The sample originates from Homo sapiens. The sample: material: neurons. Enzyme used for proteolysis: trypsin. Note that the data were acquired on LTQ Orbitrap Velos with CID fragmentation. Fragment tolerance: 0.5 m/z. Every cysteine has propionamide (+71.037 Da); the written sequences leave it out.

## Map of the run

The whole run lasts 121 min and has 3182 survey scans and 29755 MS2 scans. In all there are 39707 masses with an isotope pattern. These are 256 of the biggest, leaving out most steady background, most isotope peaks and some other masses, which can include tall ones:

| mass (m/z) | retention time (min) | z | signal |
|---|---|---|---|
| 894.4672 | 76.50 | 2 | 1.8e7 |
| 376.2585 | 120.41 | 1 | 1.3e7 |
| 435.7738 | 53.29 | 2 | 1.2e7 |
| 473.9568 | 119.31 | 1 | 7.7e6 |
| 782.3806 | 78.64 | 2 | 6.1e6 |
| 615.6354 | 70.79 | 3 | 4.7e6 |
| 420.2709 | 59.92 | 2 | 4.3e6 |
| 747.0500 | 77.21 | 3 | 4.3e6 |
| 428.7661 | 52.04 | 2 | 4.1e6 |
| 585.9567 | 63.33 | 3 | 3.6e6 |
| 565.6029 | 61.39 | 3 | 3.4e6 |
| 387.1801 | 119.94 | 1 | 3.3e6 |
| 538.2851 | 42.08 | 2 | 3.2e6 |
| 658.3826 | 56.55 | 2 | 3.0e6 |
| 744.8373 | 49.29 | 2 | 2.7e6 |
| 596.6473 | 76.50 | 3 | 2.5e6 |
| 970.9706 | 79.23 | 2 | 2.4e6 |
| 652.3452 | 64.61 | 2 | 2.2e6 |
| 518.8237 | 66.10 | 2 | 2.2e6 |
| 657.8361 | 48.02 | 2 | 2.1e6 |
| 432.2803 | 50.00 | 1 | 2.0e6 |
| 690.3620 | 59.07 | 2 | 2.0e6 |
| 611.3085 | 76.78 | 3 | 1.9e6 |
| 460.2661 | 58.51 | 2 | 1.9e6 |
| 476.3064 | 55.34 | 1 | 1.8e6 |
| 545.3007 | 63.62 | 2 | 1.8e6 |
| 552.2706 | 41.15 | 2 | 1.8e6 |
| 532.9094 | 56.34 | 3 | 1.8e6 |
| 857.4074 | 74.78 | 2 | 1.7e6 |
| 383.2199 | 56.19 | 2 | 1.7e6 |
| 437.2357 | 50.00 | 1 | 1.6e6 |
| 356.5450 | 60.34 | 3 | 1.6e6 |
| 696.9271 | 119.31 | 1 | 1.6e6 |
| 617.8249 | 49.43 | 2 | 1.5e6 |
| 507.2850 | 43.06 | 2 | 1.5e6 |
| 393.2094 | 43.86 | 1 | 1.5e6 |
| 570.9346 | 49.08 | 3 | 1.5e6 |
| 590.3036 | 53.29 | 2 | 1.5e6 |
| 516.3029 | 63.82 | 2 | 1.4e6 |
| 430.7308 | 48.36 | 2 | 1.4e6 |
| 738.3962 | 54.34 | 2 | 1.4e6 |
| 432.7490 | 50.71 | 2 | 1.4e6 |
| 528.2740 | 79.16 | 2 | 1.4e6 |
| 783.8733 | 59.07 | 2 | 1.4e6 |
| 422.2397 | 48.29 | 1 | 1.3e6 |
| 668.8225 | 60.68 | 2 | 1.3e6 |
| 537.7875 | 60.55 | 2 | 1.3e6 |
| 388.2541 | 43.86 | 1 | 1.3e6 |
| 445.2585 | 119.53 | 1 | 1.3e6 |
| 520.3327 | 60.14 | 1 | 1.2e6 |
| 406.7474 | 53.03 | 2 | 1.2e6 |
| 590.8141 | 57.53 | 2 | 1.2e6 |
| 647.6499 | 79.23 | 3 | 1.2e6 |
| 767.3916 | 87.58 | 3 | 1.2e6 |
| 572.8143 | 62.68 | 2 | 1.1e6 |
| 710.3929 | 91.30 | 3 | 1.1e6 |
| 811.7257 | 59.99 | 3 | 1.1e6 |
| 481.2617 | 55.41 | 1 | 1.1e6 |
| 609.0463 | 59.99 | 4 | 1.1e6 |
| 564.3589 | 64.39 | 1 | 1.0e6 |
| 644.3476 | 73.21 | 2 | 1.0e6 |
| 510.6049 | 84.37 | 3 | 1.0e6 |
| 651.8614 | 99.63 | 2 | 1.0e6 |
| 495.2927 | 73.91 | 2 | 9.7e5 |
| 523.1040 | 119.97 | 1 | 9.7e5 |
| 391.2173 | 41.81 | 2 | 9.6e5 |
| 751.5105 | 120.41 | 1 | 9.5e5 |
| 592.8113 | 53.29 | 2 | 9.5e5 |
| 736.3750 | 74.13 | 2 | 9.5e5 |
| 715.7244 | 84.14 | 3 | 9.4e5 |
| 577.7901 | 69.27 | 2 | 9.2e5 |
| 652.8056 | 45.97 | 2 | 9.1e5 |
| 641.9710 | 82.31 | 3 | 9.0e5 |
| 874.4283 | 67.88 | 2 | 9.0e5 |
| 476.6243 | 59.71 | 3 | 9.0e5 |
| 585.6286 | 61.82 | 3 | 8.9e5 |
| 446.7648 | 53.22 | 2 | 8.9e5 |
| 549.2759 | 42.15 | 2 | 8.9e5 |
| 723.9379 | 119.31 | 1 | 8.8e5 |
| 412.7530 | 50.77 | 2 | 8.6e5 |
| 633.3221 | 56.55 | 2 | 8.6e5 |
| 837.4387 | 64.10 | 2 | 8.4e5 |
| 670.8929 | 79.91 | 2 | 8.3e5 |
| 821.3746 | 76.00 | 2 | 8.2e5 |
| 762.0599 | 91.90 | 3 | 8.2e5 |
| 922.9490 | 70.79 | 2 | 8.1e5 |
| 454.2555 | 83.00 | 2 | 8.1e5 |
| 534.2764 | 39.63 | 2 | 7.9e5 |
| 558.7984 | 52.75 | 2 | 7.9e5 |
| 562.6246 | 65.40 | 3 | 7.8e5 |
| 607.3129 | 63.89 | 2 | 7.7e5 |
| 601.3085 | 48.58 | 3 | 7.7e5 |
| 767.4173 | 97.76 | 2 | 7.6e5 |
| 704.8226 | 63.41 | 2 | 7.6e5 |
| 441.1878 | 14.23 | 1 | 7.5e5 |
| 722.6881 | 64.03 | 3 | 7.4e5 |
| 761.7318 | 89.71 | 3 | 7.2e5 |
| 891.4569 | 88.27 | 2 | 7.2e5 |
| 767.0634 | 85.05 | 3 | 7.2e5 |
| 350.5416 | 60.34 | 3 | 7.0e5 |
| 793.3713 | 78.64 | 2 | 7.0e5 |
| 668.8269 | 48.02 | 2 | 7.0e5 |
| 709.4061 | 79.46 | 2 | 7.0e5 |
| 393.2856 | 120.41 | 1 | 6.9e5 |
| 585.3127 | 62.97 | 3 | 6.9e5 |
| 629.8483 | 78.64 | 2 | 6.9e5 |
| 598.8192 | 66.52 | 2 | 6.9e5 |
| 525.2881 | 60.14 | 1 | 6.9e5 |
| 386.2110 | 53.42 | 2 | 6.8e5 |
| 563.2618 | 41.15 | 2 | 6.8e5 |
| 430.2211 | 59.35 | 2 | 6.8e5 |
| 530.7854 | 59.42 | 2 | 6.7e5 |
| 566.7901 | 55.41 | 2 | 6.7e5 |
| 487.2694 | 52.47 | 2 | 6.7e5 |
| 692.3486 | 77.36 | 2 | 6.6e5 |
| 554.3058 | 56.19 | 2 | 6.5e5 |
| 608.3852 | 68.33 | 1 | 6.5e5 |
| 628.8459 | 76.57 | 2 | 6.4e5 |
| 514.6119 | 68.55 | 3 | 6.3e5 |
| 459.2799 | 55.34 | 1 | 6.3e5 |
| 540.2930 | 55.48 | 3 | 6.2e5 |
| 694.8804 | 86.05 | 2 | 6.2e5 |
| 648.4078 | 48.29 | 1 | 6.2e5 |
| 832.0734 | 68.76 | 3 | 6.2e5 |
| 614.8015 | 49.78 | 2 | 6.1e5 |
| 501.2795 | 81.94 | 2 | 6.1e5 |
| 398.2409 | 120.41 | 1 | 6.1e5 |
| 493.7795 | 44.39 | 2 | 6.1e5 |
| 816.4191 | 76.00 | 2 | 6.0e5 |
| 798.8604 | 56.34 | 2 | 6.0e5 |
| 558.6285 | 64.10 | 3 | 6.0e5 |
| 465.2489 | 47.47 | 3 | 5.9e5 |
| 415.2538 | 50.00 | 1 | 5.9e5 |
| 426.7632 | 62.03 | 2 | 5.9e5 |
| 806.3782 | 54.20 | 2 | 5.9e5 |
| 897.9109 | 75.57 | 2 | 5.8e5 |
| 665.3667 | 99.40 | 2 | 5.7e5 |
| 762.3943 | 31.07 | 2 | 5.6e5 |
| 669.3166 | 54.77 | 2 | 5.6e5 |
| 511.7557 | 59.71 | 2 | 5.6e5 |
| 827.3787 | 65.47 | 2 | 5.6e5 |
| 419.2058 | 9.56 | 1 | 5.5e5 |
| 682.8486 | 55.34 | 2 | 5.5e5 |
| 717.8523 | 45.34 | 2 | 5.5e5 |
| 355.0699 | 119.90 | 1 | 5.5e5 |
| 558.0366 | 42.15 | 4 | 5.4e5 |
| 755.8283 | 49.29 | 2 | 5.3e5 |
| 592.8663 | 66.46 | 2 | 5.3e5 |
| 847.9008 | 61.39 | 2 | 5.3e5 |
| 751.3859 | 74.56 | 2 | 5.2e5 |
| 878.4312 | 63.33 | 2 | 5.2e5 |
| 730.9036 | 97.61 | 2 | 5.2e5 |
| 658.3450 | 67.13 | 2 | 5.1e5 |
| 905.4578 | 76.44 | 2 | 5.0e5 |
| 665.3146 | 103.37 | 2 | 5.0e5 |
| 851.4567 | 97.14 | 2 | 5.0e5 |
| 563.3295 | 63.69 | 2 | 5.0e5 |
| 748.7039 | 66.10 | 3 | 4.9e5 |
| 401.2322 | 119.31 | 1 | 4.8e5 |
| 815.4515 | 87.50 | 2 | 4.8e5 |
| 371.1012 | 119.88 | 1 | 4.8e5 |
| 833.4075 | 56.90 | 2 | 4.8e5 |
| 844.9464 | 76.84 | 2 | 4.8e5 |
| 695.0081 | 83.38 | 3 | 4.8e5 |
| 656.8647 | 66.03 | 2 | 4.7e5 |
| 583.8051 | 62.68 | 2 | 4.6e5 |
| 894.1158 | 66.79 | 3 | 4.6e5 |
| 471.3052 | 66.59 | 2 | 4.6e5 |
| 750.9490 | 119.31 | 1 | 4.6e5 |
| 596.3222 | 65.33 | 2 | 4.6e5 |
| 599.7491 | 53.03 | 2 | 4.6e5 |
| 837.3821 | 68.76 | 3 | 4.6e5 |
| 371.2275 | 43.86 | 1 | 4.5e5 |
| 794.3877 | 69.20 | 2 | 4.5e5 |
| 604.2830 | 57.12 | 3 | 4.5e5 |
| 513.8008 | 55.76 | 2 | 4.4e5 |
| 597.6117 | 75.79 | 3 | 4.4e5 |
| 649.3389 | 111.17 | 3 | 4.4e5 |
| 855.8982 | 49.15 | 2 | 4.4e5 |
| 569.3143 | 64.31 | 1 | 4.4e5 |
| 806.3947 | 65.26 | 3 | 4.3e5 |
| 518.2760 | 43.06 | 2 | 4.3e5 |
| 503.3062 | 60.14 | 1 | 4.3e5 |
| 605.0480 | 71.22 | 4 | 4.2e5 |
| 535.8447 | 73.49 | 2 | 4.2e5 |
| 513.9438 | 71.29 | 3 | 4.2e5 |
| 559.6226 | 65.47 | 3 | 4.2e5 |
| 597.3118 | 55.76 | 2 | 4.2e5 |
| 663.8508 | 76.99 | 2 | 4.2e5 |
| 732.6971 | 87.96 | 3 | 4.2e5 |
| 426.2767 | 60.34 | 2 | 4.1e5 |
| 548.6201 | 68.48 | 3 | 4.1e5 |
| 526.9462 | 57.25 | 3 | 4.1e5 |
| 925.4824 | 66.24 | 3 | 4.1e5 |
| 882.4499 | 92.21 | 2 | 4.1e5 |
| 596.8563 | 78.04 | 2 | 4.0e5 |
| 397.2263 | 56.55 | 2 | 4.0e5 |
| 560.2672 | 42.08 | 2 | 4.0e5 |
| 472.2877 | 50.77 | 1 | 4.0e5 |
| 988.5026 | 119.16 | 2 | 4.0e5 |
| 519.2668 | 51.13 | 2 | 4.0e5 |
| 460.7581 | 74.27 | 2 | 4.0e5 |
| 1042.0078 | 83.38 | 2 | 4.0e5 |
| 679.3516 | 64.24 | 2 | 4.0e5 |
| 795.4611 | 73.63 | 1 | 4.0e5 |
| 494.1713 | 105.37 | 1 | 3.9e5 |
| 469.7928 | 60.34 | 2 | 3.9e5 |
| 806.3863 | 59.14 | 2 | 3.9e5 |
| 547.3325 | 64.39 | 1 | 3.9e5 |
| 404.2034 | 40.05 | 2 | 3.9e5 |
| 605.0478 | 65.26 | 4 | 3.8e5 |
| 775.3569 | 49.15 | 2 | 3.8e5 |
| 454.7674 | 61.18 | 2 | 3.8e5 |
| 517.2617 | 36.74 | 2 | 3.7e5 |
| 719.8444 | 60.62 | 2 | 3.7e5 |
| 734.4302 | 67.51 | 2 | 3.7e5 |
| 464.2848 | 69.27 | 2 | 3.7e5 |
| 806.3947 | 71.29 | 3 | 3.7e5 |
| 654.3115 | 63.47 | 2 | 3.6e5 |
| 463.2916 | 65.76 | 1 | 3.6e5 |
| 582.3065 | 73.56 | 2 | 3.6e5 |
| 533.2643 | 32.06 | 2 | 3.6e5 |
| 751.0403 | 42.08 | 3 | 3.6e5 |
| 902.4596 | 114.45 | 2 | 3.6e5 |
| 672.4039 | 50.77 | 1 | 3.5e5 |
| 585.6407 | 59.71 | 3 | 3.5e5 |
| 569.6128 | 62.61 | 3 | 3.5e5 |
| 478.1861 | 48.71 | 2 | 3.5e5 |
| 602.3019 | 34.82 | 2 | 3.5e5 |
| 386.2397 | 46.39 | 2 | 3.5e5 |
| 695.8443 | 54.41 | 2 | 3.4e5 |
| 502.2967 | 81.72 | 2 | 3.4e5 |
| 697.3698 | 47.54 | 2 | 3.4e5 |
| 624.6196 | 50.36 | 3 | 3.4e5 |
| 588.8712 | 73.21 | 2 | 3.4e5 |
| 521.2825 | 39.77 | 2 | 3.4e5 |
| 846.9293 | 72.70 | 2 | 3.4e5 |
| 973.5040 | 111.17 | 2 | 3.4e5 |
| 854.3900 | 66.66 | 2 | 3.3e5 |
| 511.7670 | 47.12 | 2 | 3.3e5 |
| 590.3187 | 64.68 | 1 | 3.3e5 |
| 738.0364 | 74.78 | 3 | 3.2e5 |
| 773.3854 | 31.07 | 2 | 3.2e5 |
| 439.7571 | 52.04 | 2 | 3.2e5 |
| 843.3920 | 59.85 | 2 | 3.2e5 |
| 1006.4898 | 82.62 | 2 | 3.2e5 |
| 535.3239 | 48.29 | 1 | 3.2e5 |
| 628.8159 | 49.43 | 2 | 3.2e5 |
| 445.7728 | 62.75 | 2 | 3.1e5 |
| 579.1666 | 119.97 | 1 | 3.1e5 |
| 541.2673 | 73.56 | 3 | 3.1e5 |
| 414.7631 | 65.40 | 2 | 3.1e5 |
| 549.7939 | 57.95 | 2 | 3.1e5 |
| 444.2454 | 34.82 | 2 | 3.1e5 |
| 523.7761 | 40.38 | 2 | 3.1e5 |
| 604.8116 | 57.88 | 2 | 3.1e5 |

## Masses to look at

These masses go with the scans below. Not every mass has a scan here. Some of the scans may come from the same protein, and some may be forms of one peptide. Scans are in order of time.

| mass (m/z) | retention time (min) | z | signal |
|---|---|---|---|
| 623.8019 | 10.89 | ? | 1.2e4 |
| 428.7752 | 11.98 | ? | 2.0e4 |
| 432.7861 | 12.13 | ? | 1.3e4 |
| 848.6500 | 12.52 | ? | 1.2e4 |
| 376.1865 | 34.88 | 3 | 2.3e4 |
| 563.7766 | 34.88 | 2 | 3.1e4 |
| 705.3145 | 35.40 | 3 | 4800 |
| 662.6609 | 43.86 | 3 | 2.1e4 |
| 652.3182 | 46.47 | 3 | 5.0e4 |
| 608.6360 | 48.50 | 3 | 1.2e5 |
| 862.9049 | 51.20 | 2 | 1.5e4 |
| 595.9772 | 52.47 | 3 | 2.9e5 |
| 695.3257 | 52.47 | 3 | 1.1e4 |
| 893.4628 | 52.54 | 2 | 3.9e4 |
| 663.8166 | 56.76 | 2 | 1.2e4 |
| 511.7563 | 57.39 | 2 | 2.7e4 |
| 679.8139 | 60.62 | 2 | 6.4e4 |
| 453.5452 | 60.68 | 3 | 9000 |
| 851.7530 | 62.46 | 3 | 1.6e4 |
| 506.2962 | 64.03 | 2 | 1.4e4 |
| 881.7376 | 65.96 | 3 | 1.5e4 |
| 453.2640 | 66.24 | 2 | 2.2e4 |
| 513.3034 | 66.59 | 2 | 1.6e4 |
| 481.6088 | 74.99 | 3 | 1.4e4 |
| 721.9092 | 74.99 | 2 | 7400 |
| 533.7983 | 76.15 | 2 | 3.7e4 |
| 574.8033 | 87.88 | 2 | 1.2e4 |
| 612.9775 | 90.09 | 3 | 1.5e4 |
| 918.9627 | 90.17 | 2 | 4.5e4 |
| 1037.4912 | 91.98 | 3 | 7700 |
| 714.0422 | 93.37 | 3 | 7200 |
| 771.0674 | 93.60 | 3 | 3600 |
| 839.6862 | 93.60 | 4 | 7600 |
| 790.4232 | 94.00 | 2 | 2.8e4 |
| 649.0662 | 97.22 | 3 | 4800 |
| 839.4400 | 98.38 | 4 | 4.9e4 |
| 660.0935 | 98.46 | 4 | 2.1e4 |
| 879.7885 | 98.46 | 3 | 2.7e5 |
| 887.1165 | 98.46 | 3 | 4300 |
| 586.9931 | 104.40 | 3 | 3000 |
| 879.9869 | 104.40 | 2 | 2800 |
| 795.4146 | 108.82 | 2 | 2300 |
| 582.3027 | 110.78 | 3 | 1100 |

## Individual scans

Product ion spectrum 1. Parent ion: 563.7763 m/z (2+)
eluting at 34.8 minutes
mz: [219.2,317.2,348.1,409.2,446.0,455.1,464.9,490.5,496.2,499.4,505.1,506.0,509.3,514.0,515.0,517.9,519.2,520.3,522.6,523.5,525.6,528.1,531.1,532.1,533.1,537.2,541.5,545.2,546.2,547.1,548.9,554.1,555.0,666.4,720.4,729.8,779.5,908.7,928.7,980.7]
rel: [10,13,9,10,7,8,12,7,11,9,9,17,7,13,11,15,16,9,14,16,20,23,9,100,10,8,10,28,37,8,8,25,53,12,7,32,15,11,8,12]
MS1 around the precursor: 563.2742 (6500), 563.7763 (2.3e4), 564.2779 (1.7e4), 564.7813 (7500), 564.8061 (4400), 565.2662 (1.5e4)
Explained peaks:
409.2	y3 +FDK
666.4	y5 +EK
779.5	y6 +I
908.7	y7 +E
455.1	y7^2
490.5	y8^2 +A
219.2	b2 +M[+15.9949]A
348.1	b3 +E
446.0	y7-H2O^2
555.0	precursor-H2O^2
Ranking:
1. M[+15.9949]AEIEKFDK (confidence 99%)
From: Thymosin beta-4 (TMSB4X, P62328) (or a close relative)

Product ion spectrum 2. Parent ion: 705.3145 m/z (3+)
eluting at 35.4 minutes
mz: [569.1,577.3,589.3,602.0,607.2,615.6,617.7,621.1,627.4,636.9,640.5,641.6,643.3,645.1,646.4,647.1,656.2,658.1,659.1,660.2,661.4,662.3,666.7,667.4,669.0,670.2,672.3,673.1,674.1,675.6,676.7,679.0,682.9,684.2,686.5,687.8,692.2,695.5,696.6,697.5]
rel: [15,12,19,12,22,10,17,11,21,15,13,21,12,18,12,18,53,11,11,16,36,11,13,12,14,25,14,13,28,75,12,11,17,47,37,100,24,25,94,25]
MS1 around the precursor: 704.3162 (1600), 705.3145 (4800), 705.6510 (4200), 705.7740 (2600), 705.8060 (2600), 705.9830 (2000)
Explained peaks: no assignments
Ranking: unknown

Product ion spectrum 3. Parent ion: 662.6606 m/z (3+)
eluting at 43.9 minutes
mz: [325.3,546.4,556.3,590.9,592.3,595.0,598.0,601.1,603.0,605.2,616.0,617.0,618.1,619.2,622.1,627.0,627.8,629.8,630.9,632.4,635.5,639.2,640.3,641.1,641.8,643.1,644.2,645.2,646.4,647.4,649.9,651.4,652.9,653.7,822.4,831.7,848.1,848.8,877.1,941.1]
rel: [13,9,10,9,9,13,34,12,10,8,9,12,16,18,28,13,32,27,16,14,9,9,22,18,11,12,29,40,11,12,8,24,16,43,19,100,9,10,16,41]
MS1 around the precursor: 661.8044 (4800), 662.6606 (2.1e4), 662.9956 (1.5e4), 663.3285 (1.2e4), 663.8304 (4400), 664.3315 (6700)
Explained peaks:
619.2	y6
831.7	y15^2
325.3	b3 +NPL
848.1	b15^2
941.1	b17^2 +GE
627.8	b17^3
546.4	b10-H2O^2
Ranking:
1. NPLPSKETIEQ[+0.9840]EKQAGES (confidence 35%)
2. NPLPSKETIEQEKQ[+0.9840]AGES (confidence 30%)
3. something unlisted (confidence 35%)
From: Thymosin beta-4 (TMSB4X, P62328), if the peptide is right

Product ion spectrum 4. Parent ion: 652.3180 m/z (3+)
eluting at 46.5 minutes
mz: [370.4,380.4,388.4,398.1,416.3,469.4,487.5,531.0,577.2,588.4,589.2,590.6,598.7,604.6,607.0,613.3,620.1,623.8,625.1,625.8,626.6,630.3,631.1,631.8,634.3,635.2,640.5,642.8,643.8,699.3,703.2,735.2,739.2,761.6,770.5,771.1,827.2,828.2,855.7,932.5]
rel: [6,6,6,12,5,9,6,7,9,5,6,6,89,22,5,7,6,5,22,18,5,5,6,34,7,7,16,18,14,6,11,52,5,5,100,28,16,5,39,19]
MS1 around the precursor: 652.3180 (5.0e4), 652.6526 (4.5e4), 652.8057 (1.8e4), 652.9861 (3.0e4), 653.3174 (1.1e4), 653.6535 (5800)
Explained peaks:
625.8	y10^2
699.3	y11^2 +M[+15.9949]
735.2	y12^2 +A
770.5	y13^2 +A
827.2	y14^2 +I
855.7	y15^2 +G
604.6	y16^3 +T
416.3	b5
703.2	b14^2
398.1	b5-H2O
Ranking:
1. SGTGIAAM[+15.9949]SVMRPEQIM[+31.9898]K (confidence 25%)
2. SGTGIAAM[+31.9898]SVM[+15.9949]RPEQIMK (confidence 10%)
3. SGTGIAAMSVM[+15.9949]RPEQIM[+31.9898]K (confidence 5%)
4. something unlisted (confidence 60%)
From: V-type proton ATPase 16 kDa proteolipid subunit c (ATP6V0C, P27449), if the peptide is right

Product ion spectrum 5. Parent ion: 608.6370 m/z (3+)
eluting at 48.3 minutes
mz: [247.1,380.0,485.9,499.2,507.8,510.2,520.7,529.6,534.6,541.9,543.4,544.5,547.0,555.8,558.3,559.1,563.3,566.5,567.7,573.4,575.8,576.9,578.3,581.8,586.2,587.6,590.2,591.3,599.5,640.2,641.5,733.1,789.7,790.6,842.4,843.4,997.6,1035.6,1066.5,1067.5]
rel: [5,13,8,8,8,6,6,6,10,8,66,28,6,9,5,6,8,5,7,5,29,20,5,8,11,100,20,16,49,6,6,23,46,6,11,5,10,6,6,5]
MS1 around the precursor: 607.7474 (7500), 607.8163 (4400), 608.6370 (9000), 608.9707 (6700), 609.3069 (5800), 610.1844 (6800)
Explained peaks:
543.4	y5
578.3	y11^2
733.1	y14^2 +GE[+21.9819]T
789.7	y15^2 +L
575.8	y16^3 +M[+15.9949]
247.1	b2 +VM[+15.9949]
1066.5	b10
641.5	b12^2 +SK
380.0	y7^2 or y11-H2O^3
544.5	y5 13C
1067.5	b10 13C
Ranking:
1. VM[+15.9949]LGETNPADSKPGTIR, carrying a sodium ion in place of a proton (+21.982 Da) at an undetermined site (confidence 40%)
2. something unlisted (confidence 60%)
From: Nucleoside diphosphate kinase A (NME1, P15531) (or a close relative), if the peptide is right

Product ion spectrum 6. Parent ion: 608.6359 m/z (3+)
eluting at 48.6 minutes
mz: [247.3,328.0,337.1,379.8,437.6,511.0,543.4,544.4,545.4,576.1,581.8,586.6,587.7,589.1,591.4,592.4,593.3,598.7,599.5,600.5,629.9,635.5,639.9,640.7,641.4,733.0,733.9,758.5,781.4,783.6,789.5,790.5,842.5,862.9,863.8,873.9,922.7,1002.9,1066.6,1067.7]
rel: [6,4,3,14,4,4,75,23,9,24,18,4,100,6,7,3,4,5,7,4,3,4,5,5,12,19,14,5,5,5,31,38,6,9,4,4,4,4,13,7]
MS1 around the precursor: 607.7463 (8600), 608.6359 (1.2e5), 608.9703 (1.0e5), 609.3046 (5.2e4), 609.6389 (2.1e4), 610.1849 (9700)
Explained peaks: no assignments
Ranking: none found

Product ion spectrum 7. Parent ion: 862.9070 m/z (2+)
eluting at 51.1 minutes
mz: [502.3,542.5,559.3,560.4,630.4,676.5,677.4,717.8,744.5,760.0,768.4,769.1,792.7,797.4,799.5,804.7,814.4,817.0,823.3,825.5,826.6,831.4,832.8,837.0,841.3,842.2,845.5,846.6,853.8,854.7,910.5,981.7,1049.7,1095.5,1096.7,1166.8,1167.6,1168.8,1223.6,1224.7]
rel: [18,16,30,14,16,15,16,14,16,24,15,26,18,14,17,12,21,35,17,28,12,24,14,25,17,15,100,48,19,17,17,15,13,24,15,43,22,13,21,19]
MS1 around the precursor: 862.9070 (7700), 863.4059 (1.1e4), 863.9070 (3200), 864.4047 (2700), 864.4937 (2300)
Explained peaks:
502.3	y5
559.3	y6 +G
630.4	y7 +A
676.5	b7
910.5	b9 +SM[+15.9949]
1095.5	b11 +AN
1166.8	b12 +A
1223.6	b13 +G
797.4	y9-H2O
853.8	precursor-H2O^2
560.4	y6 13C
1096.7	b11 13C
1167.6	b12 13C
1224.7	b13 13C
Ranking:
1. HTGPGILSM[+15.9949]ANAGPNTNG (confidence 98%)
From: Peptidyl-prolyl cis-trans isomerase A (PPIA, P62937)

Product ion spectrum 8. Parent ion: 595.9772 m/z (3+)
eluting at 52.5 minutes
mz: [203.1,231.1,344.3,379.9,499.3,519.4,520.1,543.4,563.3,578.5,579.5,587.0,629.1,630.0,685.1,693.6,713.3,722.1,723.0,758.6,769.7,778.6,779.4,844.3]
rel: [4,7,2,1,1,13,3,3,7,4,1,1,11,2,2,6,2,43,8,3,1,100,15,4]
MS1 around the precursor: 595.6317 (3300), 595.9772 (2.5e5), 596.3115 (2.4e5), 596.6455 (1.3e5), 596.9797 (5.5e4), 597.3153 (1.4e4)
Explained peaks:
543.4	y5
758.6	y7 +SK
578.5	y11^2
629.1	y12^2 +T
693.6	y13^2 +E
722.1	y14^2 +G
778.6	y15^2 +L
519.4	y15^3
844.3	y16^2 +M
563.3	y16^3
231.1	b2 +VM
344.3	b3 +L
203.1	a2
Ranking:
1. VMLGETNPADSKPGTIR (confidence 99%)
From: Nucleoside diphosphate kinase A (NME1, P15531) (or a close relative)

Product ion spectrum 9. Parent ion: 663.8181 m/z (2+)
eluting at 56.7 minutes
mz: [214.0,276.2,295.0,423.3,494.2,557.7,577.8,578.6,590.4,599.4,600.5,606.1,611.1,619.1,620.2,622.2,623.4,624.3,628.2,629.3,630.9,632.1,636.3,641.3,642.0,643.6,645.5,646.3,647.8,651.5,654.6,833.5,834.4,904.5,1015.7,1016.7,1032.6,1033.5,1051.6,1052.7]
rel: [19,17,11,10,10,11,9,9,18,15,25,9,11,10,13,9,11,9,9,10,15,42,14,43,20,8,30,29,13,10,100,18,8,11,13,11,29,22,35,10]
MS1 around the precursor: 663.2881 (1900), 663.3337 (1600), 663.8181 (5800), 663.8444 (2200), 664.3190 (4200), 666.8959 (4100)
Explained peaks:
276.2	y2 +KE
833.5	y7
904.5	y8 +A
1032.6	y9 +Q
423.3	b3 +FM[+15.9949]Q
494.2	b4 +A
1051.6	b9
599.4	y5-H2O
590.4	y10^2 or b10^2
654.6	precursor-H2O^2
834.4	y7 13C
1052.7	b9 13C
Ranking:
1. FM[+15.9949]QASEDLLKE (confidence 98%)
From: Nucleoside diphosphate kinase A (NME1, P15531) (or a close relative)

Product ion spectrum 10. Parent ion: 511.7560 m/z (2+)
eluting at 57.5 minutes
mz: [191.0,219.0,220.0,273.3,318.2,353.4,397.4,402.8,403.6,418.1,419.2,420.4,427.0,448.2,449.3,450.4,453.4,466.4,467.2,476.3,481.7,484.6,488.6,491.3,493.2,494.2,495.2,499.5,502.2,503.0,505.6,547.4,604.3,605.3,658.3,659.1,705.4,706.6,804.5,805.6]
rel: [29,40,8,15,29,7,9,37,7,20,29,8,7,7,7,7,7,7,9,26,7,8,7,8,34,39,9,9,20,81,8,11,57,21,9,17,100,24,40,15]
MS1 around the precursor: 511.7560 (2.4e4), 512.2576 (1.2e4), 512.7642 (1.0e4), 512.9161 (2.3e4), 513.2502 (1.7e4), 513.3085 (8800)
Explained peaks:
418.1	y3 +WGR
547.4	y4 +E
604.3	y5 +G
705.4	y6 +T
353.4	y6^2
804.5	y7 +V
402.8	y7^2
219.0	b2 +AF
318.2	b3 +V
419.2	b4 +T
467.2	y8-H2O^2
191.0	a2
448.2	a5
476.3	b5 or y8^2
503.0	precursor-H2O^2
420.4	b4 13C
805.6	y7 13C
Ranking:
1. AFVTGEWGR (confidence 99%)
From: Peroxiredoxin-5, mitochondrial (PRDX5, P30044)

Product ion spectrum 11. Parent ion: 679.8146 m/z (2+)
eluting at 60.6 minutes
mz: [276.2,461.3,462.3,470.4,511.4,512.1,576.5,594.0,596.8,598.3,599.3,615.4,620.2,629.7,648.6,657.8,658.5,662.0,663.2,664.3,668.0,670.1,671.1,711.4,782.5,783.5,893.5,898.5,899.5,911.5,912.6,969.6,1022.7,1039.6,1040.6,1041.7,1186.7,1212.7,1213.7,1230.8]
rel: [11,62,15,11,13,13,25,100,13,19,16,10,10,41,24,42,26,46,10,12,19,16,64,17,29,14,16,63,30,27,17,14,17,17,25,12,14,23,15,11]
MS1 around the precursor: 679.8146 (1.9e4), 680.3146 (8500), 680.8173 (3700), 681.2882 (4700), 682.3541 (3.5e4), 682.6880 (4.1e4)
Explained peaks:
461.3	y5
576.5	y6 +D
911.5	y9 +E[+21.9819]AL
1039.6	y10 +Q
1186.7	y11 +F
594.0	y11^2
629.7	y12^2 +A
599.3	b5
783.5	b7 +AL
898.5	b8 +D
969.6	b9 +A
1040.6	b10 +A
1212.7	b12 +GD
893.5	y9-H2O
511.4	y10-H2O^2
671.1	precursor-H2O^2
462.3	y5 13C
899.5	b8 13C
912.6	y9 13C
1041.7	b10 13C
1213.7	b12 13C
Ranking:
1. TAFQEALDAAGDK + a sodium ion in place of a proton (+21.982 Da) (site open) (confidence 90%)
From: Thioredoxin (TXN, P10599)

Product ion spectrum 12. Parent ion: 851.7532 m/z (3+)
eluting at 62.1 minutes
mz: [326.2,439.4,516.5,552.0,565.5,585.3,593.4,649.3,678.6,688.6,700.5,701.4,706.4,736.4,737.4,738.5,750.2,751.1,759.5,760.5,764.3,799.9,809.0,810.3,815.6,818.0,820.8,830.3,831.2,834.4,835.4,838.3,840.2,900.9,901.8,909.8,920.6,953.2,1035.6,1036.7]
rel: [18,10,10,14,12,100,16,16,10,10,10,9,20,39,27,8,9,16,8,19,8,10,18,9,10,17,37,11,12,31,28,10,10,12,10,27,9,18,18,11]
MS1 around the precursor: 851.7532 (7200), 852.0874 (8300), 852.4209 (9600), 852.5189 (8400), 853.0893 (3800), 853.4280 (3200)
Explained peaks:
649.3	y6
736.4	y7 +S
920.6	y9 +AL
1035.6	y10 +D
516.5	b4
700.5	b6 +PS
815.6	b7 +D
552.0	b10^2 +TAN[+0.9840]
909.8	b17^2
953.2	b18^2 +S
751.1	b14-H2O^2
585.3	a5
1036.7	y10 13C
Ranking:
1. VLFRPSDTAN[+0.9840]SSNQDALSSNTSLK (confidence 50%)
2. VLFRPSDTANSSN[+0.9840]QDALSSNTSLK (confidence 20%)
3. VLFRPSDTANSSNQ[+0.9840]DALSSNTSLK (confidence 10%)
4. something unlisted (confidence 20%)
From: ER membrane protein complex subunit 5 (MMGT1, Q8N4V1)

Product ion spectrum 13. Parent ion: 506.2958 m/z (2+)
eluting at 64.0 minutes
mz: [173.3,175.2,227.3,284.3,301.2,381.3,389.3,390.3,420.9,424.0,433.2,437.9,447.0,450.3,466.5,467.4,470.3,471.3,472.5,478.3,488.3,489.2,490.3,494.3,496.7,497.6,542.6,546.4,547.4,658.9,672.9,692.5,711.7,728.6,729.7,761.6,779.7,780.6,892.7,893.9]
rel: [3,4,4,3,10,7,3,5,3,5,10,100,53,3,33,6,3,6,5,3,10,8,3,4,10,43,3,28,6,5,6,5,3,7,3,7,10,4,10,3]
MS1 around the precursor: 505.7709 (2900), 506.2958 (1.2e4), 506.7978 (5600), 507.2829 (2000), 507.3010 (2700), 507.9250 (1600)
Explained peaks:
546.4	y5
466.5	b4
692.5	b6 +PE
779.7	b7 +S
892.7	b8 +I
447.0	b8^2
761.6	b7-H2O
437.9	b8-H2O^2
497.6	precursor-H2O^2
467.4	b4 13C
547.4	y5 13C
780.6	b7 13C
893.9	b8 13C
Ranking:
1. RLPVPESIT (confidence 95%)
From: CDGSH iron-sulfur domain-containing protein 2 (CISD2, Q8N5K1)

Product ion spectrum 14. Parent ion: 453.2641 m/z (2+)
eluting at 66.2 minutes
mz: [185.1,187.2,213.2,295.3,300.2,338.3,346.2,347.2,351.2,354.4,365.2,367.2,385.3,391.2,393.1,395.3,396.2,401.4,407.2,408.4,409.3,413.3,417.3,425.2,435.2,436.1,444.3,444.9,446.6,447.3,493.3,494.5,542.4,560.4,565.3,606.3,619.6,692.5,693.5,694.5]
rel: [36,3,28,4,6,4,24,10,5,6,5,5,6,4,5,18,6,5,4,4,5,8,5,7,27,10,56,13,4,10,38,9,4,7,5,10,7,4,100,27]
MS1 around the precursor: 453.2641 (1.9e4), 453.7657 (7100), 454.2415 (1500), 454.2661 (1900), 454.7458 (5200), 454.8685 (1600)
Explained peaks:
346.2	y3 +GNR
493.3	y4 +F
606.3	y5 +I
693.5	y6 +S
213.2	b2 +LV
300.2	b3 +S
413.3	b4 +I
560.4	b5 +F
395.3	b4-H2O
542.4	b5-H2O
185.1	a2
385.3	a4
444.3	precursor-H2O^2
396.2	b4-H2O 13C
494.5	y4 13C
694.5	y6 13C
Ranking:
1. LVSIFGNR (confidence 99%)
From: Peroxiredoxin-5, mitochondrial (PRDX5, P30044)

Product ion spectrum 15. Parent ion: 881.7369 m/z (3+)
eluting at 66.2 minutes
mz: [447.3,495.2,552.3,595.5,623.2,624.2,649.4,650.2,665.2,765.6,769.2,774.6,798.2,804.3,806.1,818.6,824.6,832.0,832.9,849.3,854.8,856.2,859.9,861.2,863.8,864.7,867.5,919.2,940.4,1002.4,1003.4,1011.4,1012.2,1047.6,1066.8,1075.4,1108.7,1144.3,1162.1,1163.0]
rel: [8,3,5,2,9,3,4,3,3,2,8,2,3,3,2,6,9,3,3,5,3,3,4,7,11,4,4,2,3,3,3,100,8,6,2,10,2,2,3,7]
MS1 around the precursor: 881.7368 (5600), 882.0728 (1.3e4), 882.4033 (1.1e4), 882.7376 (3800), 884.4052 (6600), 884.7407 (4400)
Explained peaks:
769.2	y14^2
832.9	y15^2 +Q
919.2	y17^2 +AT
1011.4	y19^2 +PS
1075.4	y21^2 +GA
1162.1	y22^2 +C
495.2	b3 +[+42.0106]-M[+15.9949]MC
552.3	b4 +G
623.2	b5 +A
624.2	b5 13C
Ranking:
1. [+42.0106]-M[+15.9949]MCGAPSATQPATAETQHIADQVR (confidence 50%)
2. [+42.0106]-MM[+15.9949]CGAPSATQPATAETQHIADQVR (confidence 40%)
From: Cystatin-B (CSTB, P04080)

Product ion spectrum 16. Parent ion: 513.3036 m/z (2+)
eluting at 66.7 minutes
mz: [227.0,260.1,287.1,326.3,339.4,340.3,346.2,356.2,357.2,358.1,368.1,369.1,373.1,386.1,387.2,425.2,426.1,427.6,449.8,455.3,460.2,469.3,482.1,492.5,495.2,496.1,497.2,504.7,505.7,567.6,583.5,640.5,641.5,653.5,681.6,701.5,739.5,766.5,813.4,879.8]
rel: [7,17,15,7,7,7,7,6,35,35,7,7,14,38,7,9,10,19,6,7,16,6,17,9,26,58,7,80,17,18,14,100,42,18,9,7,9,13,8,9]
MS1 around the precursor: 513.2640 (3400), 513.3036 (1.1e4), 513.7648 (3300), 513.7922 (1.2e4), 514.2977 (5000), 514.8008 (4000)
Explained peaks:
260.1	y2 +LK
373.1	y3 +I
583.5	y5 +PL
640.5	y6 +G
739.5	y7 +V
427.6	y8^2 +N
287.1	b3 +GDN
386.1	b4 +V
653.5	b7 +GPL
766.5	b8 +I
356.2	y3-NH3
469.3	y4-NH3
368.1	b4-H2O
369.1	b4-NH3
425.2	b5-H2O
426.1	b5-NH3
504.7	precursor-H2O^2
387.2	b4 13C
641.5	y6 13C
Ranking:
1. GDNVGPLILK (confidence 75%)
2. GDNVGPLIIK (confidence 20%)
From: CDGSH iron-sulfur domain-containing protein 2 (CISD2, Q8N5K1) (or a close relative)

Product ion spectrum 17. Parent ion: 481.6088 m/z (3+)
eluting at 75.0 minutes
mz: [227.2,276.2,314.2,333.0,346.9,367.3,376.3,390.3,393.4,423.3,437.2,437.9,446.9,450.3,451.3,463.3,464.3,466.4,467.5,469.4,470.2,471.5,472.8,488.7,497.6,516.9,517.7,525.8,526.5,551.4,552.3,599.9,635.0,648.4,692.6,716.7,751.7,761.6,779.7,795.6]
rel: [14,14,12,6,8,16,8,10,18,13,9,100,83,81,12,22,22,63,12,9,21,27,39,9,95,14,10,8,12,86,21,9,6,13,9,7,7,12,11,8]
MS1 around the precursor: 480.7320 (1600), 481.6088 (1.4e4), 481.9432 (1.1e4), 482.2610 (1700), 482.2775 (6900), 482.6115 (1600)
Relative to scan 13, the neutral mass is about 431.23 Da heavier. Recurring here: that scan's b4, b6, b7 and b8^2.
Explained peaks:
393.4	y3 +FAR
450.3	y4 +G
551.4	y5 +T
276.2	y5^2
333.0	y6^2 +I
751.7	y7 +S
367.3	b3 +RLP
466.4	b4 +V
692.6	b6 +PE
346.9	b6^2
779.7	b7 +S
390.3	b7^2
446.9	b8^2 +I
497.6	b9^2 +T
525.8	b10^2 +G
437.9	b8-H2O^2
516.9	b10-H2O^2
376.3	y7^2 or y3-NH3
451.3	y4 13C
467.5	b4 13C
552.3	y5 13C
Ranking:
1. RLPVPESITGFAR (confidence 99%)
From: CDGSH iron-sulfur domain-containing protein 2 (CISD2, Q8N5K1)

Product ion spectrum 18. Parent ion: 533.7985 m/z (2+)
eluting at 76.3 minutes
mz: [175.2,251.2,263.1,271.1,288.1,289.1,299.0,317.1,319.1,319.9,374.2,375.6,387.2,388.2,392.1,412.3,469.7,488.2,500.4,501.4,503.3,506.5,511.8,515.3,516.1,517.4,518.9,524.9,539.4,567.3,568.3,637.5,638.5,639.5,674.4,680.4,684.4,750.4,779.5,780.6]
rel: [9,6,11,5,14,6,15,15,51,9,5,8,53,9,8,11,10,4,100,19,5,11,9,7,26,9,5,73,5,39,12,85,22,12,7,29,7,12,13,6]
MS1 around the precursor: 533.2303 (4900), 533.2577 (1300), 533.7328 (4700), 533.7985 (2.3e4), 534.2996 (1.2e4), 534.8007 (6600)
Explained peaks:
317.1	y3 +LQG
567.3	y5 +HL
680.4	y6 +L
469.7	y8^2 +EE
387.2	b3 +KEE
500.4	b4 +L
637.5	b5 +H
319.1	b5^2
750.4	b6 +L
524.9	precursor-H2O^2
388.2	b3 13C
501.4	b4 13C
568.3	y5 13C
638.5	b5 13C
Ranking:
1. KEELHLLQG (confidence 95%)
From: Centriolin (CNTRL, Q7Z7A1)

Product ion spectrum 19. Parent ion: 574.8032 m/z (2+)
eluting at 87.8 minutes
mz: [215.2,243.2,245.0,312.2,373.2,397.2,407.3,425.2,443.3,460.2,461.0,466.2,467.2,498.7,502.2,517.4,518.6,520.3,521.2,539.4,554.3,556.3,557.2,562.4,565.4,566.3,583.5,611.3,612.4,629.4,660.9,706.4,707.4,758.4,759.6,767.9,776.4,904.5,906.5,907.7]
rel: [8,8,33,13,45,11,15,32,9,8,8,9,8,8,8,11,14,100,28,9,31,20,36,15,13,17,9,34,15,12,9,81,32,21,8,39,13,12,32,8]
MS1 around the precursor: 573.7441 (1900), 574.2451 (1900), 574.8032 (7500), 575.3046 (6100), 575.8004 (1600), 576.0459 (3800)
Explained peaks:
245.0	y2 +PE
373.2	y3 +K
520.3	y4 +F
706.4	y5 +W
906.5	y7 +SL
243.2	b2 +EI
443.3	b4 +SL
629.4	b5 +W
776.4	b6 +F
904.5	b7 +K
502.2	y4-H2O
312.2	b3-H2O
425.2	b4-H2O
611.3	b5-H2O
758.4	b6-H2O
215.2	a2
521.2	y4 13C
612.4	b5-H2O 13C
707.4	y5 13C
759.6	b6-H2O 13C
907.7	y7 13C
Ranking:
1. EISLWFKPE (confidence 99%)
From: a variant or close relative of Nucleoside diphosphate kinase A (NME1, P15531)

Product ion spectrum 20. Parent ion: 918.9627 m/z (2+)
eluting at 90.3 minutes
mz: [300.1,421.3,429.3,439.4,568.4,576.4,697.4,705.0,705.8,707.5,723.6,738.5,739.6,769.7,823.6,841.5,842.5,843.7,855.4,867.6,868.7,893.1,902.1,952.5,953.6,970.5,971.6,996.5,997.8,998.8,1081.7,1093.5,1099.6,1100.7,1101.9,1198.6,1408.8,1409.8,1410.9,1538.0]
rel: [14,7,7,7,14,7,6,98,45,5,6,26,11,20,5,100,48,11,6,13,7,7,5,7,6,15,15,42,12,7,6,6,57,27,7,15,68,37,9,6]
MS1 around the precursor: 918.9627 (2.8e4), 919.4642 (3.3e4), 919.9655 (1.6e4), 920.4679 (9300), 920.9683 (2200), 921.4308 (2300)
Explained peaks:
576.4	y4
841.5	y7 +PPA
421.3	y7^2
970.5	y8 +E
1099.6	y9 +E
1198.6	y10 +V
1408.8	y12 +PL
705.0	y12^2
1538.0	y13 +E
769.7	y13^2
300.1	b2 +LW
429.3	b3 +E
738.5	b6 +PLV
867.6	b7 +E
996.5	b8 +E
1093.5	b9 +P
823.6	y7-H2O
952.5	y8-H2O
1081.7	y9-H2O
739.6	b6 13C
842.5	y7 13C
868.7	b7 13C
1100.7	y9 13C
1409.8	y12 13C
Ranking:
1. LWEPLVEEPPADQWK (confidence 99%)
From: NADH dehydrogenase [ubiquinone] 1 alpha subcomplex subunit 5 (NDUFA5, Q16718)

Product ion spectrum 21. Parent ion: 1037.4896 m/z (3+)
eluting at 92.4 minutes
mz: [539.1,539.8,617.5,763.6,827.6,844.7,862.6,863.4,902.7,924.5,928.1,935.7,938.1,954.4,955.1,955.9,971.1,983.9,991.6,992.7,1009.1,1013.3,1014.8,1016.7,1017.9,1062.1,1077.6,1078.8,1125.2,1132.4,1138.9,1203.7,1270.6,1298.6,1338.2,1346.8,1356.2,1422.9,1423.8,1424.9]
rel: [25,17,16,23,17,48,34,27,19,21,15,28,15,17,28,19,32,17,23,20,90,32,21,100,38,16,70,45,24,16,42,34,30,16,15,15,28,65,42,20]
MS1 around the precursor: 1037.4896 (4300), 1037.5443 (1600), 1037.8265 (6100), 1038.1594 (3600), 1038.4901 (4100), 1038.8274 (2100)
Explained peaks:
1077.6	y9
1422.9	y12 +PTF
954.4	y16^2
1125.2	y19^2 +EPD
763.6	b7
862.6	b8 +V
991.6	b9 +E
1203.7	b11 +PD
1346.8	b24-H2O^2
1078.8	y9 13C
1423.8	y12 13C
Ranking:
1. RYLGDASVEPDPLQM[+15.9949]PTFPPDYGFPER (confidence 60%)
2. something unlisted (confidence 40%)
From: NADH dehydrogenase [ubiquinone] 1 beta subcomplex subunit 7 (NDUFB7, P17568), if the peptide is right

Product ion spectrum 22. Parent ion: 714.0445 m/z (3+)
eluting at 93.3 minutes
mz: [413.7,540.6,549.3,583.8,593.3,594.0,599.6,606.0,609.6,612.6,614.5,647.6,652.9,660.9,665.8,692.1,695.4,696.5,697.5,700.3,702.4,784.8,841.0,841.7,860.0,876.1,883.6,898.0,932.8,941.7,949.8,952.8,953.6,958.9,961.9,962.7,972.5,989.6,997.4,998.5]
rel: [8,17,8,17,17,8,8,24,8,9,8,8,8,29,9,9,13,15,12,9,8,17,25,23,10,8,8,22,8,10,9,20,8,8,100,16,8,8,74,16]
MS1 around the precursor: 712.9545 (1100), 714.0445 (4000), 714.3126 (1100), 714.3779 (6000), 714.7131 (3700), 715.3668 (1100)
Explained peaks:
549.3	b10^2
606.0	b11^2 +L
784.8	b14^2 +EEV
841.0	b15^2 +I
961.9	b17^2 +LQ
997.4	b18^2 +A
Ranking:
1. KLEDQLQGGQLEEVILQAE (confidence 55%)
2. something unlisted (confidence 45%)
From: NADH dehydrogenase [ubiquinone] 1 alpha subcomplex subunit 5 (NDUFA5, Q16718), if the peptide is right

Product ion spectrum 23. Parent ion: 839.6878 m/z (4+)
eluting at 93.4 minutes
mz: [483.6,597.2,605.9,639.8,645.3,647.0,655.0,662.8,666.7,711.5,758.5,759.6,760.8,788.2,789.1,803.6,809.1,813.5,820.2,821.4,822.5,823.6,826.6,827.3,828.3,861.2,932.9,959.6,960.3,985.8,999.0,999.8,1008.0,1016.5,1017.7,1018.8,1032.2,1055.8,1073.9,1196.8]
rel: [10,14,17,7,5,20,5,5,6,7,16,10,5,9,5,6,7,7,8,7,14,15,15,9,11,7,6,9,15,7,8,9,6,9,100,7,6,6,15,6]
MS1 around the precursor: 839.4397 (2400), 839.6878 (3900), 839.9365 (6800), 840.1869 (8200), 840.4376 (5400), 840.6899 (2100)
Explained peaks:
605.9	y11^2
1016.5	b20^2
645.3	y6-NH3
758.5	y7-NH3
828.3	y8-H2O
1017.7	b30-NH3^3 or b30-H2O^3
Ranking:
1. LPDSNIDYPMATGDGAKTLAIHVKALTADSIR selected as M+1 (confidence 25%)
2. LPDSN[+0.9840]IDYPMATGDGAKTLAIHVKALTADSIR (confidence 20%)
3. something unlisted (confidence 55%)
From: Leucine-rich repeat transmembrane protein FLRT1 (FLRT1, Q9NZU1), if the peptide is right

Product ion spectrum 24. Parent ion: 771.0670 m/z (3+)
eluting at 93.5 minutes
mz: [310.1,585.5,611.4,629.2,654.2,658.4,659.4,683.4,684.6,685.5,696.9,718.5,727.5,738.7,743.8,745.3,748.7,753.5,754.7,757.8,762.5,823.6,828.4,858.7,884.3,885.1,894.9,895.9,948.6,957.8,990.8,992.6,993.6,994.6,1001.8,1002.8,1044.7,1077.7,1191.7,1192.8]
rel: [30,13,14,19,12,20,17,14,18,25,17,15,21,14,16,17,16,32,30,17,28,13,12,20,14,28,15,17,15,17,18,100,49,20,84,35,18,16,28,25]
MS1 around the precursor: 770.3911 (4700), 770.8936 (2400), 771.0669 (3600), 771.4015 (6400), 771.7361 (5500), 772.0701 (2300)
Explained peaks:
310.1	y2 +YK
992.6	y8
884.3	y14^2
948.6	y15^2 +E
658.4	b6
745.3	b7 +S
858.7	b8 +L
1044.7	b9 +W
1191.7	b10 +F
894.9	b15^2
1001.8	b17^2 +VD
718.5	y11-H2O^2 or y17^3
727.5	y11^2 or b7-H2O
993.6	y8 13C
1192.8	b10 13C
Ranking:
1. SAEKEISLWFKPEELVDYK (confidence 99%)
From: a variant or close relative of Nucleoside diphosphate kinase A (NME1, P15531)

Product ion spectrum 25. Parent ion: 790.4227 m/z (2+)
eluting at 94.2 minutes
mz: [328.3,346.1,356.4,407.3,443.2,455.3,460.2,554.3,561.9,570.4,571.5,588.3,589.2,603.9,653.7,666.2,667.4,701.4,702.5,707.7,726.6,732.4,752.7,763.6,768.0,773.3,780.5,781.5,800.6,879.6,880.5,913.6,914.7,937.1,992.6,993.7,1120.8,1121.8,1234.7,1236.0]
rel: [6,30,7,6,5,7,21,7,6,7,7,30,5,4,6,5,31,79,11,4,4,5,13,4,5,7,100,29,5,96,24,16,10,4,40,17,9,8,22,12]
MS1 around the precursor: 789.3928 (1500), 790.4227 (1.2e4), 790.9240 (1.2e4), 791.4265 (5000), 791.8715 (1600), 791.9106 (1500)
Explained peaks:
346.1	y3 +PTE
460.2	y4 +N
588.3	y5 +Q
701.4	y6 +I
800.6	y7 +V
913.6	y8 +I
407.3	b3 +KDY
554.3	b4 +F
667.4	b5 +L
780.5	b6 +I
879.6	b7 +V
992.6	b8 +I
1120.8	b9 +Q
1234.7	b10 +N
328.3	y3-H2O
443.2	y4-NH3
570.4	y5-H2O
763.6	b6-NH3
589.2	y5 13C
702.5	y6 13C
880.5	b7 13C
914.7	y8 13C
993.7	b8 13C
Ranking:
1. KDYFLIVIQNPTE (confidence 99%)
From: Dynein light chain roadblock-type 1 (DYNLRB1, Q9NP97)

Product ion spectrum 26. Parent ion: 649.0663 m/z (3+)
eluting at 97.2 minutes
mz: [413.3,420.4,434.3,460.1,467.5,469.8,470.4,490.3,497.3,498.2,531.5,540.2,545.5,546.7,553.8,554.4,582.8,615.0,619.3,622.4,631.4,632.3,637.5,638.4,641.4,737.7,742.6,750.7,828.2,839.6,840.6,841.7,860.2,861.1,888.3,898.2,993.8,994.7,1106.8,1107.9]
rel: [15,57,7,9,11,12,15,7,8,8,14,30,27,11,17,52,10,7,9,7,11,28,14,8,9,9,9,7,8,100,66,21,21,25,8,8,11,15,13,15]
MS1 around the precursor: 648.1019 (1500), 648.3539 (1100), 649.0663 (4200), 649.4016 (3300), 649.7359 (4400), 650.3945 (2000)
Explained peaks:
742.6	y7
839.6	y8 +P
420.4	y8^2
860.2	y16^2
470.4	b4
993.8	b9
497.3	b9^2
1106.8	b10 +I
553.8	b10^2
413.3	y4-H2O
840.6	y8 13C
Ranking:
1. LLDKPQLQGIPVLVLGNK (confidence 80%)
2. something unlisted (confidence 20%)
From: ADP-ribosylation factor-like protein 8A (ARL8A, Q96BM9) (or a close relative), if the peptide is right

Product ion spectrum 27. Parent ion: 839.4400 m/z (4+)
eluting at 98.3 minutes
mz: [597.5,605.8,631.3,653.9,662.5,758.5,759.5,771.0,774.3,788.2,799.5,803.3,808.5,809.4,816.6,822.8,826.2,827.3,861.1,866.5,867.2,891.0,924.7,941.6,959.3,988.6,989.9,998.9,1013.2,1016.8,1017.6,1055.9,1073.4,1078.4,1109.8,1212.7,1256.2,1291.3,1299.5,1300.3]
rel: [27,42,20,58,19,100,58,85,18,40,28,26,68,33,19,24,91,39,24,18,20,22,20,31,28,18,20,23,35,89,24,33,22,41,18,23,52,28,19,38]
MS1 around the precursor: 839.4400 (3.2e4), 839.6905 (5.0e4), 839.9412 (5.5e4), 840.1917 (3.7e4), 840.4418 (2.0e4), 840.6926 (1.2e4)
Explained peaks:
605.8	y11^2
1016.8	b20^2
662.5	y12^2 or y6
924.7	b18^2 or y18-NH3^2
1073.4	b21^2 or y10
Ranking:
1. LPDSNIDYPMATGDGAKTLAIHVKALTADSIR (confidence 60%)
2. something unlisted (confidence 40%)
From: Leucine-rich repeat transmembrane protein FLRT1 (FLRT1, Q9NZU1), if the peptide is right

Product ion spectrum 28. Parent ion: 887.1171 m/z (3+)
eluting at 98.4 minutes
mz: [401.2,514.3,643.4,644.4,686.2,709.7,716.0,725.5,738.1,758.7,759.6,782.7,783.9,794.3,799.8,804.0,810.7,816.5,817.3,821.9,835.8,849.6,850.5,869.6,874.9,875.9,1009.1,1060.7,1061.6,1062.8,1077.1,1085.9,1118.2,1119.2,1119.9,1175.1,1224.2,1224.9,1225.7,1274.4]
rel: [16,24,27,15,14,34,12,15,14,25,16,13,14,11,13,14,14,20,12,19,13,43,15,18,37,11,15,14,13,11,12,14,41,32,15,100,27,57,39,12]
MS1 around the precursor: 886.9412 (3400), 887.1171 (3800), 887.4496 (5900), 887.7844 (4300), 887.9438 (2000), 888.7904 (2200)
Explained peaks:
401.2	y3 +PER
514.3	y4 +L
643.4	y5 +E
799.8	y14^2
874.9	y15^2 +E[+21.9819]
1060.7	y18^2 +EEL
1118.2	y19^2 +D
1224.2	y21^2 +VL
816.5	y21^3
849.6	y22^3 +V
1009.1	b18^2
821.9	b15-H2O^2
Ranking:
1. LVVLDEELEGISPDELKDELPER with a sodium ion in place of a proton (+21.982 Da); the site is not settled (confidence 40%)
2. something unlisted (confidence 60%)
From: Glia maturation factor beta (GMFB, P60983), if the peptide is right

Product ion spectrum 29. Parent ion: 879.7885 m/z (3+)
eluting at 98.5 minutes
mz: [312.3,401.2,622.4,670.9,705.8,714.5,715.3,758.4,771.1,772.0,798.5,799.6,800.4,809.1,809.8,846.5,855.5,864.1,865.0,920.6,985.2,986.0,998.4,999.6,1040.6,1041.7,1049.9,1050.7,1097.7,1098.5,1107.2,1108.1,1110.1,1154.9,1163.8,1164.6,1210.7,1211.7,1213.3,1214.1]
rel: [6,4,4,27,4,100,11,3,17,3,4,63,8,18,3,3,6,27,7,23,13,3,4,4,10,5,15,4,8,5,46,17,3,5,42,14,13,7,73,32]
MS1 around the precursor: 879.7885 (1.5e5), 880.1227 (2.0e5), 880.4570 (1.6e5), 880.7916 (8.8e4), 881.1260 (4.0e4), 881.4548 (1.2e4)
Explained peaks:
401.2	y3 +PER
758.4	y6 +DEL
622.4	y10^2
670.9	y11^2 +P
714.5	y12^2 +S
771.1	y13^2 +I
799.6	y14^2 +G
864.1	y15^2 +E
920.6	y16^2 +L
985.2	y17^2 +E
1049.9	y18^2 +E
1107.2	y19^2 +D
1163.8	y20^2 +L
1213.3	y21^2 +V
809.1	y21^3
312.3	b3 +LVV
798.5	b7
1040.6	b9 +LE
1097.7	b10 +G
1210.7	b11 +I
998.4	b18^2
1110.1	b20-H2O^2
1041.7	b9 13C
1098.5	b10 13C
1211.7	b11 13C
Ranking:
1. LVVLDEELEGISPDELKDELPER (confidence 99%)
From: Glia maturation factor beta (GMFB, P60983)

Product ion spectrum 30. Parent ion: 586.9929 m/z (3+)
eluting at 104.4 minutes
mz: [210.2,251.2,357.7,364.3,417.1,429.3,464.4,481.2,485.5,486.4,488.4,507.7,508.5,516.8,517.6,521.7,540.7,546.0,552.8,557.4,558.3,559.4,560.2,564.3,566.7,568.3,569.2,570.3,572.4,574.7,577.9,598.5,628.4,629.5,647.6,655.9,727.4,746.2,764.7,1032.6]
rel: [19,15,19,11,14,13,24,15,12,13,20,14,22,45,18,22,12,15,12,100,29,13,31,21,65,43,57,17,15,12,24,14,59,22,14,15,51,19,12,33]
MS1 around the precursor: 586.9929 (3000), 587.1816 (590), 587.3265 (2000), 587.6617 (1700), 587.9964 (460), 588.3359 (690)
Explained peaks:
557.4	y5
628.4	y6 +A
727.4	y7 +V
464.4	y9^2 +EA
598.5	b6
417.1	b8^2 +FS
481.2	b9^2 +E
1032.6	b10 +A
516.8	b10^2
566.7	b11^2 +V
572.4	y11-H2O^2
507.7	y10^2 or b10-H2O^2
558.3	y5 13C
629.5	y6 13C
Ranking:
1. LTAAQLFSEAVAPAIEK (confidence 99%)
From: Large ribosomal subunit protein mL41 (MRPL41, Q8IXM3)

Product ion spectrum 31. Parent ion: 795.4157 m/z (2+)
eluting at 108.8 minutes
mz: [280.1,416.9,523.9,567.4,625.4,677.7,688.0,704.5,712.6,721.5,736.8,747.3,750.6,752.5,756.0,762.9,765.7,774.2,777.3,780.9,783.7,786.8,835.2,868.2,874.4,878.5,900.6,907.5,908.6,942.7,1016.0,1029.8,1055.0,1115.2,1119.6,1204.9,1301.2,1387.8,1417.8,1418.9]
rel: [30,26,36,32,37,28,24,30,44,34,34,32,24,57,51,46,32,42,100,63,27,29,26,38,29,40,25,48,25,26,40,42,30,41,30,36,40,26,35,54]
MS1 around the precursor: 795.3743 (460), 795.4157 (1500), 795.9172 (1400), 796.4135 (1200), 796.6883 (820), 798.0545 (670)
Explained peaks: no assignments
Ranking: unknown

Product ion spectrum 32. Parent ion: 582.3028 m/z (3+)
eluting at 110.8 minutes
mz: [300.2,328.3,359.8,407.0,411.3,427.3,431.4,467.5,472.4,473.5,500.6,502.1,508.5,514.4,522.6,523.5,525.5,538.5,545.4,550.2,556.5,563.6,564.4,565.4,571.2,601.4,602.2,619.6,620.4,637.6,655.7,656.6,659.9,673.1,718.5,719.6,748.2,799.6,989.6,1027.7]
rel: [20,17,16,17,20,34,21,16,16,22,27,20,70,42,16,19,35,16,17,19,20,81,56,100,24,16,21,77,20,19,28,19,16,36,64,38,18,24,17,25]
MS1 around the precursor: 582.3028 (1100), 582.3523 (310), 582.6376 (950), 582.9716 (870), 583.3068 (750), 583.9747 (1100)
Explained peaks:
472.4	y4
619.6	y5 +M[+15.9949]
718.5	y6 +V
508.5	b5
655.7	b6 +F
1027.7	b9 +ENE
514.4	b9^2
673.1	b12^2 +VM[+15.9949]A
637.6	b11^2 or b6-H2O
620.4	y5 13C
719.6	y6 13C
Ranking:
1. PAPEIFENEVM[+15.9949]ALLR (confidence 90%)
From: Succinate dehydrogenase assembly factor 2, mitochondrial (SDHAF2, Q9NX18)

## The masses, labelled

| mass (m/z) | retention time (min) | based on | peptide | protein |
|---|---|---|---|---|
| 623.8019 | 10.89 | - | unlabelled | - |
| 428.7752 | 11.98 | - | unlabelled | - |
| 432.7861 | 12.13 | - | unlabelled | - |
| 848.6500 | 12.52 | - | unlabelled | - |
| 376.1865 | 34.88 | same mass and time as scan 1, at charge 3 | M[+15.9949]AEIEKFDK | TMSB4X (or a close relative) |
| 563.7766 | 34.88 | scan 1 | M[+15.9949]AEIEKFDK | TMSB4X (or a close relative) |
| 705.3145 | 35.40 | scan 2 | unlabelled | - |
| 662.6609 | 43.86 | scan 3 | NPLPSKETIEQ[+0.9840]EKQAGES (only a guess) | TMSB4X, if the peptide is right |
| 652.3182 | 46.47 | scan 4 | SGTGIAAM[+15.9949]SVMRPEQIM[+31.9898]K (only a guess) | ATP6V0C, if the peptide is right |
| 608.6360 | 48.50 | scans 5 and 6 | VM[+15.9949]LGETNPADSKPGTIR, carrying a sodium ion in place of a proton (+21.982 Da) at an undetermined site (only a guess) | NME1 (or a close relative), if the peptide is right |
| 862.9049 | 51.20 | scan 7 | HTGPGILSM[+15.9949]ANAGPNTNG | PPIA |
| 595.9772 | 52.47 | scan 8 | VMLGETNPADSKPGTIR | NME1 (or a close relative) |
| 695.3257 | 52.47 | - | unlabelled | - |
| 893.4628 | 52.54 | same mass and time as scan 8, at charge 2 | VMLGETNPADSKPGTIR | NME1 (or a close relative) |
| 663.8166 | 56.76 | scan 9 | FM[+15.9949]QASEDLLKE | NME1 (or a close relative) |
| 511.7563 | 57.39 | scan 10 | AFVTGEWGR | PRDX5 |
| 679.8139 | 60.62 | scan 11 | TAFQEALDAAGDK + a sodium ion in place of a proton (+21.982 Da) (site open) | TXN |
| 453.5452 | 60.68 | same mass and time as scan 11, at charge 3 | TAFQEALDAAGDK plus a sodium ion in place of a proton (+21.982 Da), site not determined | TXN |
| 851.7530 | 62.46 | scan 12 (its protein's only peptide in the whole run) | VLFRPSDTAN[+0.9840]SSNQDALSSNTSLK (site uncertain) | MMGT1 (rests on one peptide) |
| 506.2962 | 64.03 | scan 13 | RLPVPESIT | CISD2 |
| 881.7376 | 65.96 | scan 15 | [+42.0106]-M[+15.9949]MCGAPSATQPATAETQHIADQVR (site uncertain) | CSTB |
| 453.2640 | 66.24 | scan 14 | LVSIFGNR | PRDX5 |
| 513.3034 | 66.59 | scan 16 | GDNVGPLILK (I or L uncertain) | CISD2 (or a close relative) |
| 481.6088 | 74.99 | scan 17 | RLPVPESITGFAR | CISD2 |
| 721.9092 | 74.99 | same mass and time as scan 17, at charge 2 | RLPVPESITGFAR | CISD2 |
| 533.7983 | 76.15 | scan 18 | KEELHLLQG | CNTRL |
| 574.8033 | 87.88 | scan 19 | EISLWFKPE | a variant or close relative of NME1 |
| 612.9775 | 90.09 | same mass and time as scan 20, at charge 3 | LWEPLVEEPPADQWK | NDUFA5 |
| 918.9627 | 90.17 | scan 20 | LWEPLVEEPPADQWK | NDUFA5 |
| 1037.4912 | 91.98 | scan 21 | RYLGDASVEPDPLQM[+15.9949]PTFPPDYGFPER (uncertain) | NDUFB7, if the peptide is right |
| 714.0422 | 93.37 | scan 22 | KLEDQLQGGQLEEVILQAE (uncertain) | NDUFA5, if the peptide is right |
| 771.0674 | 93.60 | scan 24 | SAEKEISLWFKPEELVDYK | a variant or close relative of NME1 |
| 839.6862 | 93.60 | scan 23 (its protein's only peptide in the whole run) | LPDSNIDYPMATGDGAKTLAIHVKALTADSIR selected as M+1 (only a guess) | FLRT1, if the peptide is right (rests on one peptide) |
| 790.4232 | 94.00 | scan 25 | KDYFLIVIQNPTE | DYNLRB1 |
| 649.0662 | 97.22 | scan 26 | LLDKPQLQGIPVLVLGNK (uncertain) | ARL8A (or a close relative), if the peptide is right |
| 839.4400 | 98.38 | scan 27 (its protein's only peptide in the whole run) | LPDSNIDYPMATGDGAKTLAIHVKALTADSIR (uncertain) | FLRT1, if the peptide is right (rests on one peptide) |
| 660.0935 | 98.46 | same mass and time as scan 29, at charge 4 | LVVLDEELEGISPDELKDELPER | GMFB |
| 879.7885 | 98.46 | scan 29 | LVVLDEELEGISPDELKDELPER | GMFB |
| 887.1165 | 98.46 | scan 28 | LVVLDEELEGISPDELKDELPER and a sodium ion in place of a proton (+21.982 Da), position not fixed by the fragments (only a guess) | GMFB, if the peptide is right |
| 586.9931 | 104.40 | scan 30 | LTAAQLFSEAVAPAIEK | MRPL41 |
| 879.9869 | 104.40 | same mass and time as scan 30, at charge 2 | LTAAQLFSEAVAPAIEK | MRPL41 |
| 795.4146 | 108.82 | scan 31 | unlabelled | - |
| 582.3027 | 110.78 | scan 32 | PAPEIFENEVM[+15.9949]ALLR | SDHAF2 |

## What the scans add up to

- Scans 8, 9, 19 and 24: 4 peptides of Nucleoside diphosphate kinase A (NME1, P15531) or of its close relatives. Scan 5 may belong here too.
- Scans 10 and 14: 2 peptides of Peroxiredoxin-5, mitochondrial (PRDX5, P30044). These scans cover residues 131-139 and 169-176 of its 214 residues.
- Scans 13, 16 and 17: 3 peptides of CDGSH iron-sulfur domain-containing protein 2 (CISD2, Q8N5K1). These scans cover residues 20-32 and 122-131 of its 135 residues. 1 of the peptides could also come from a close relative.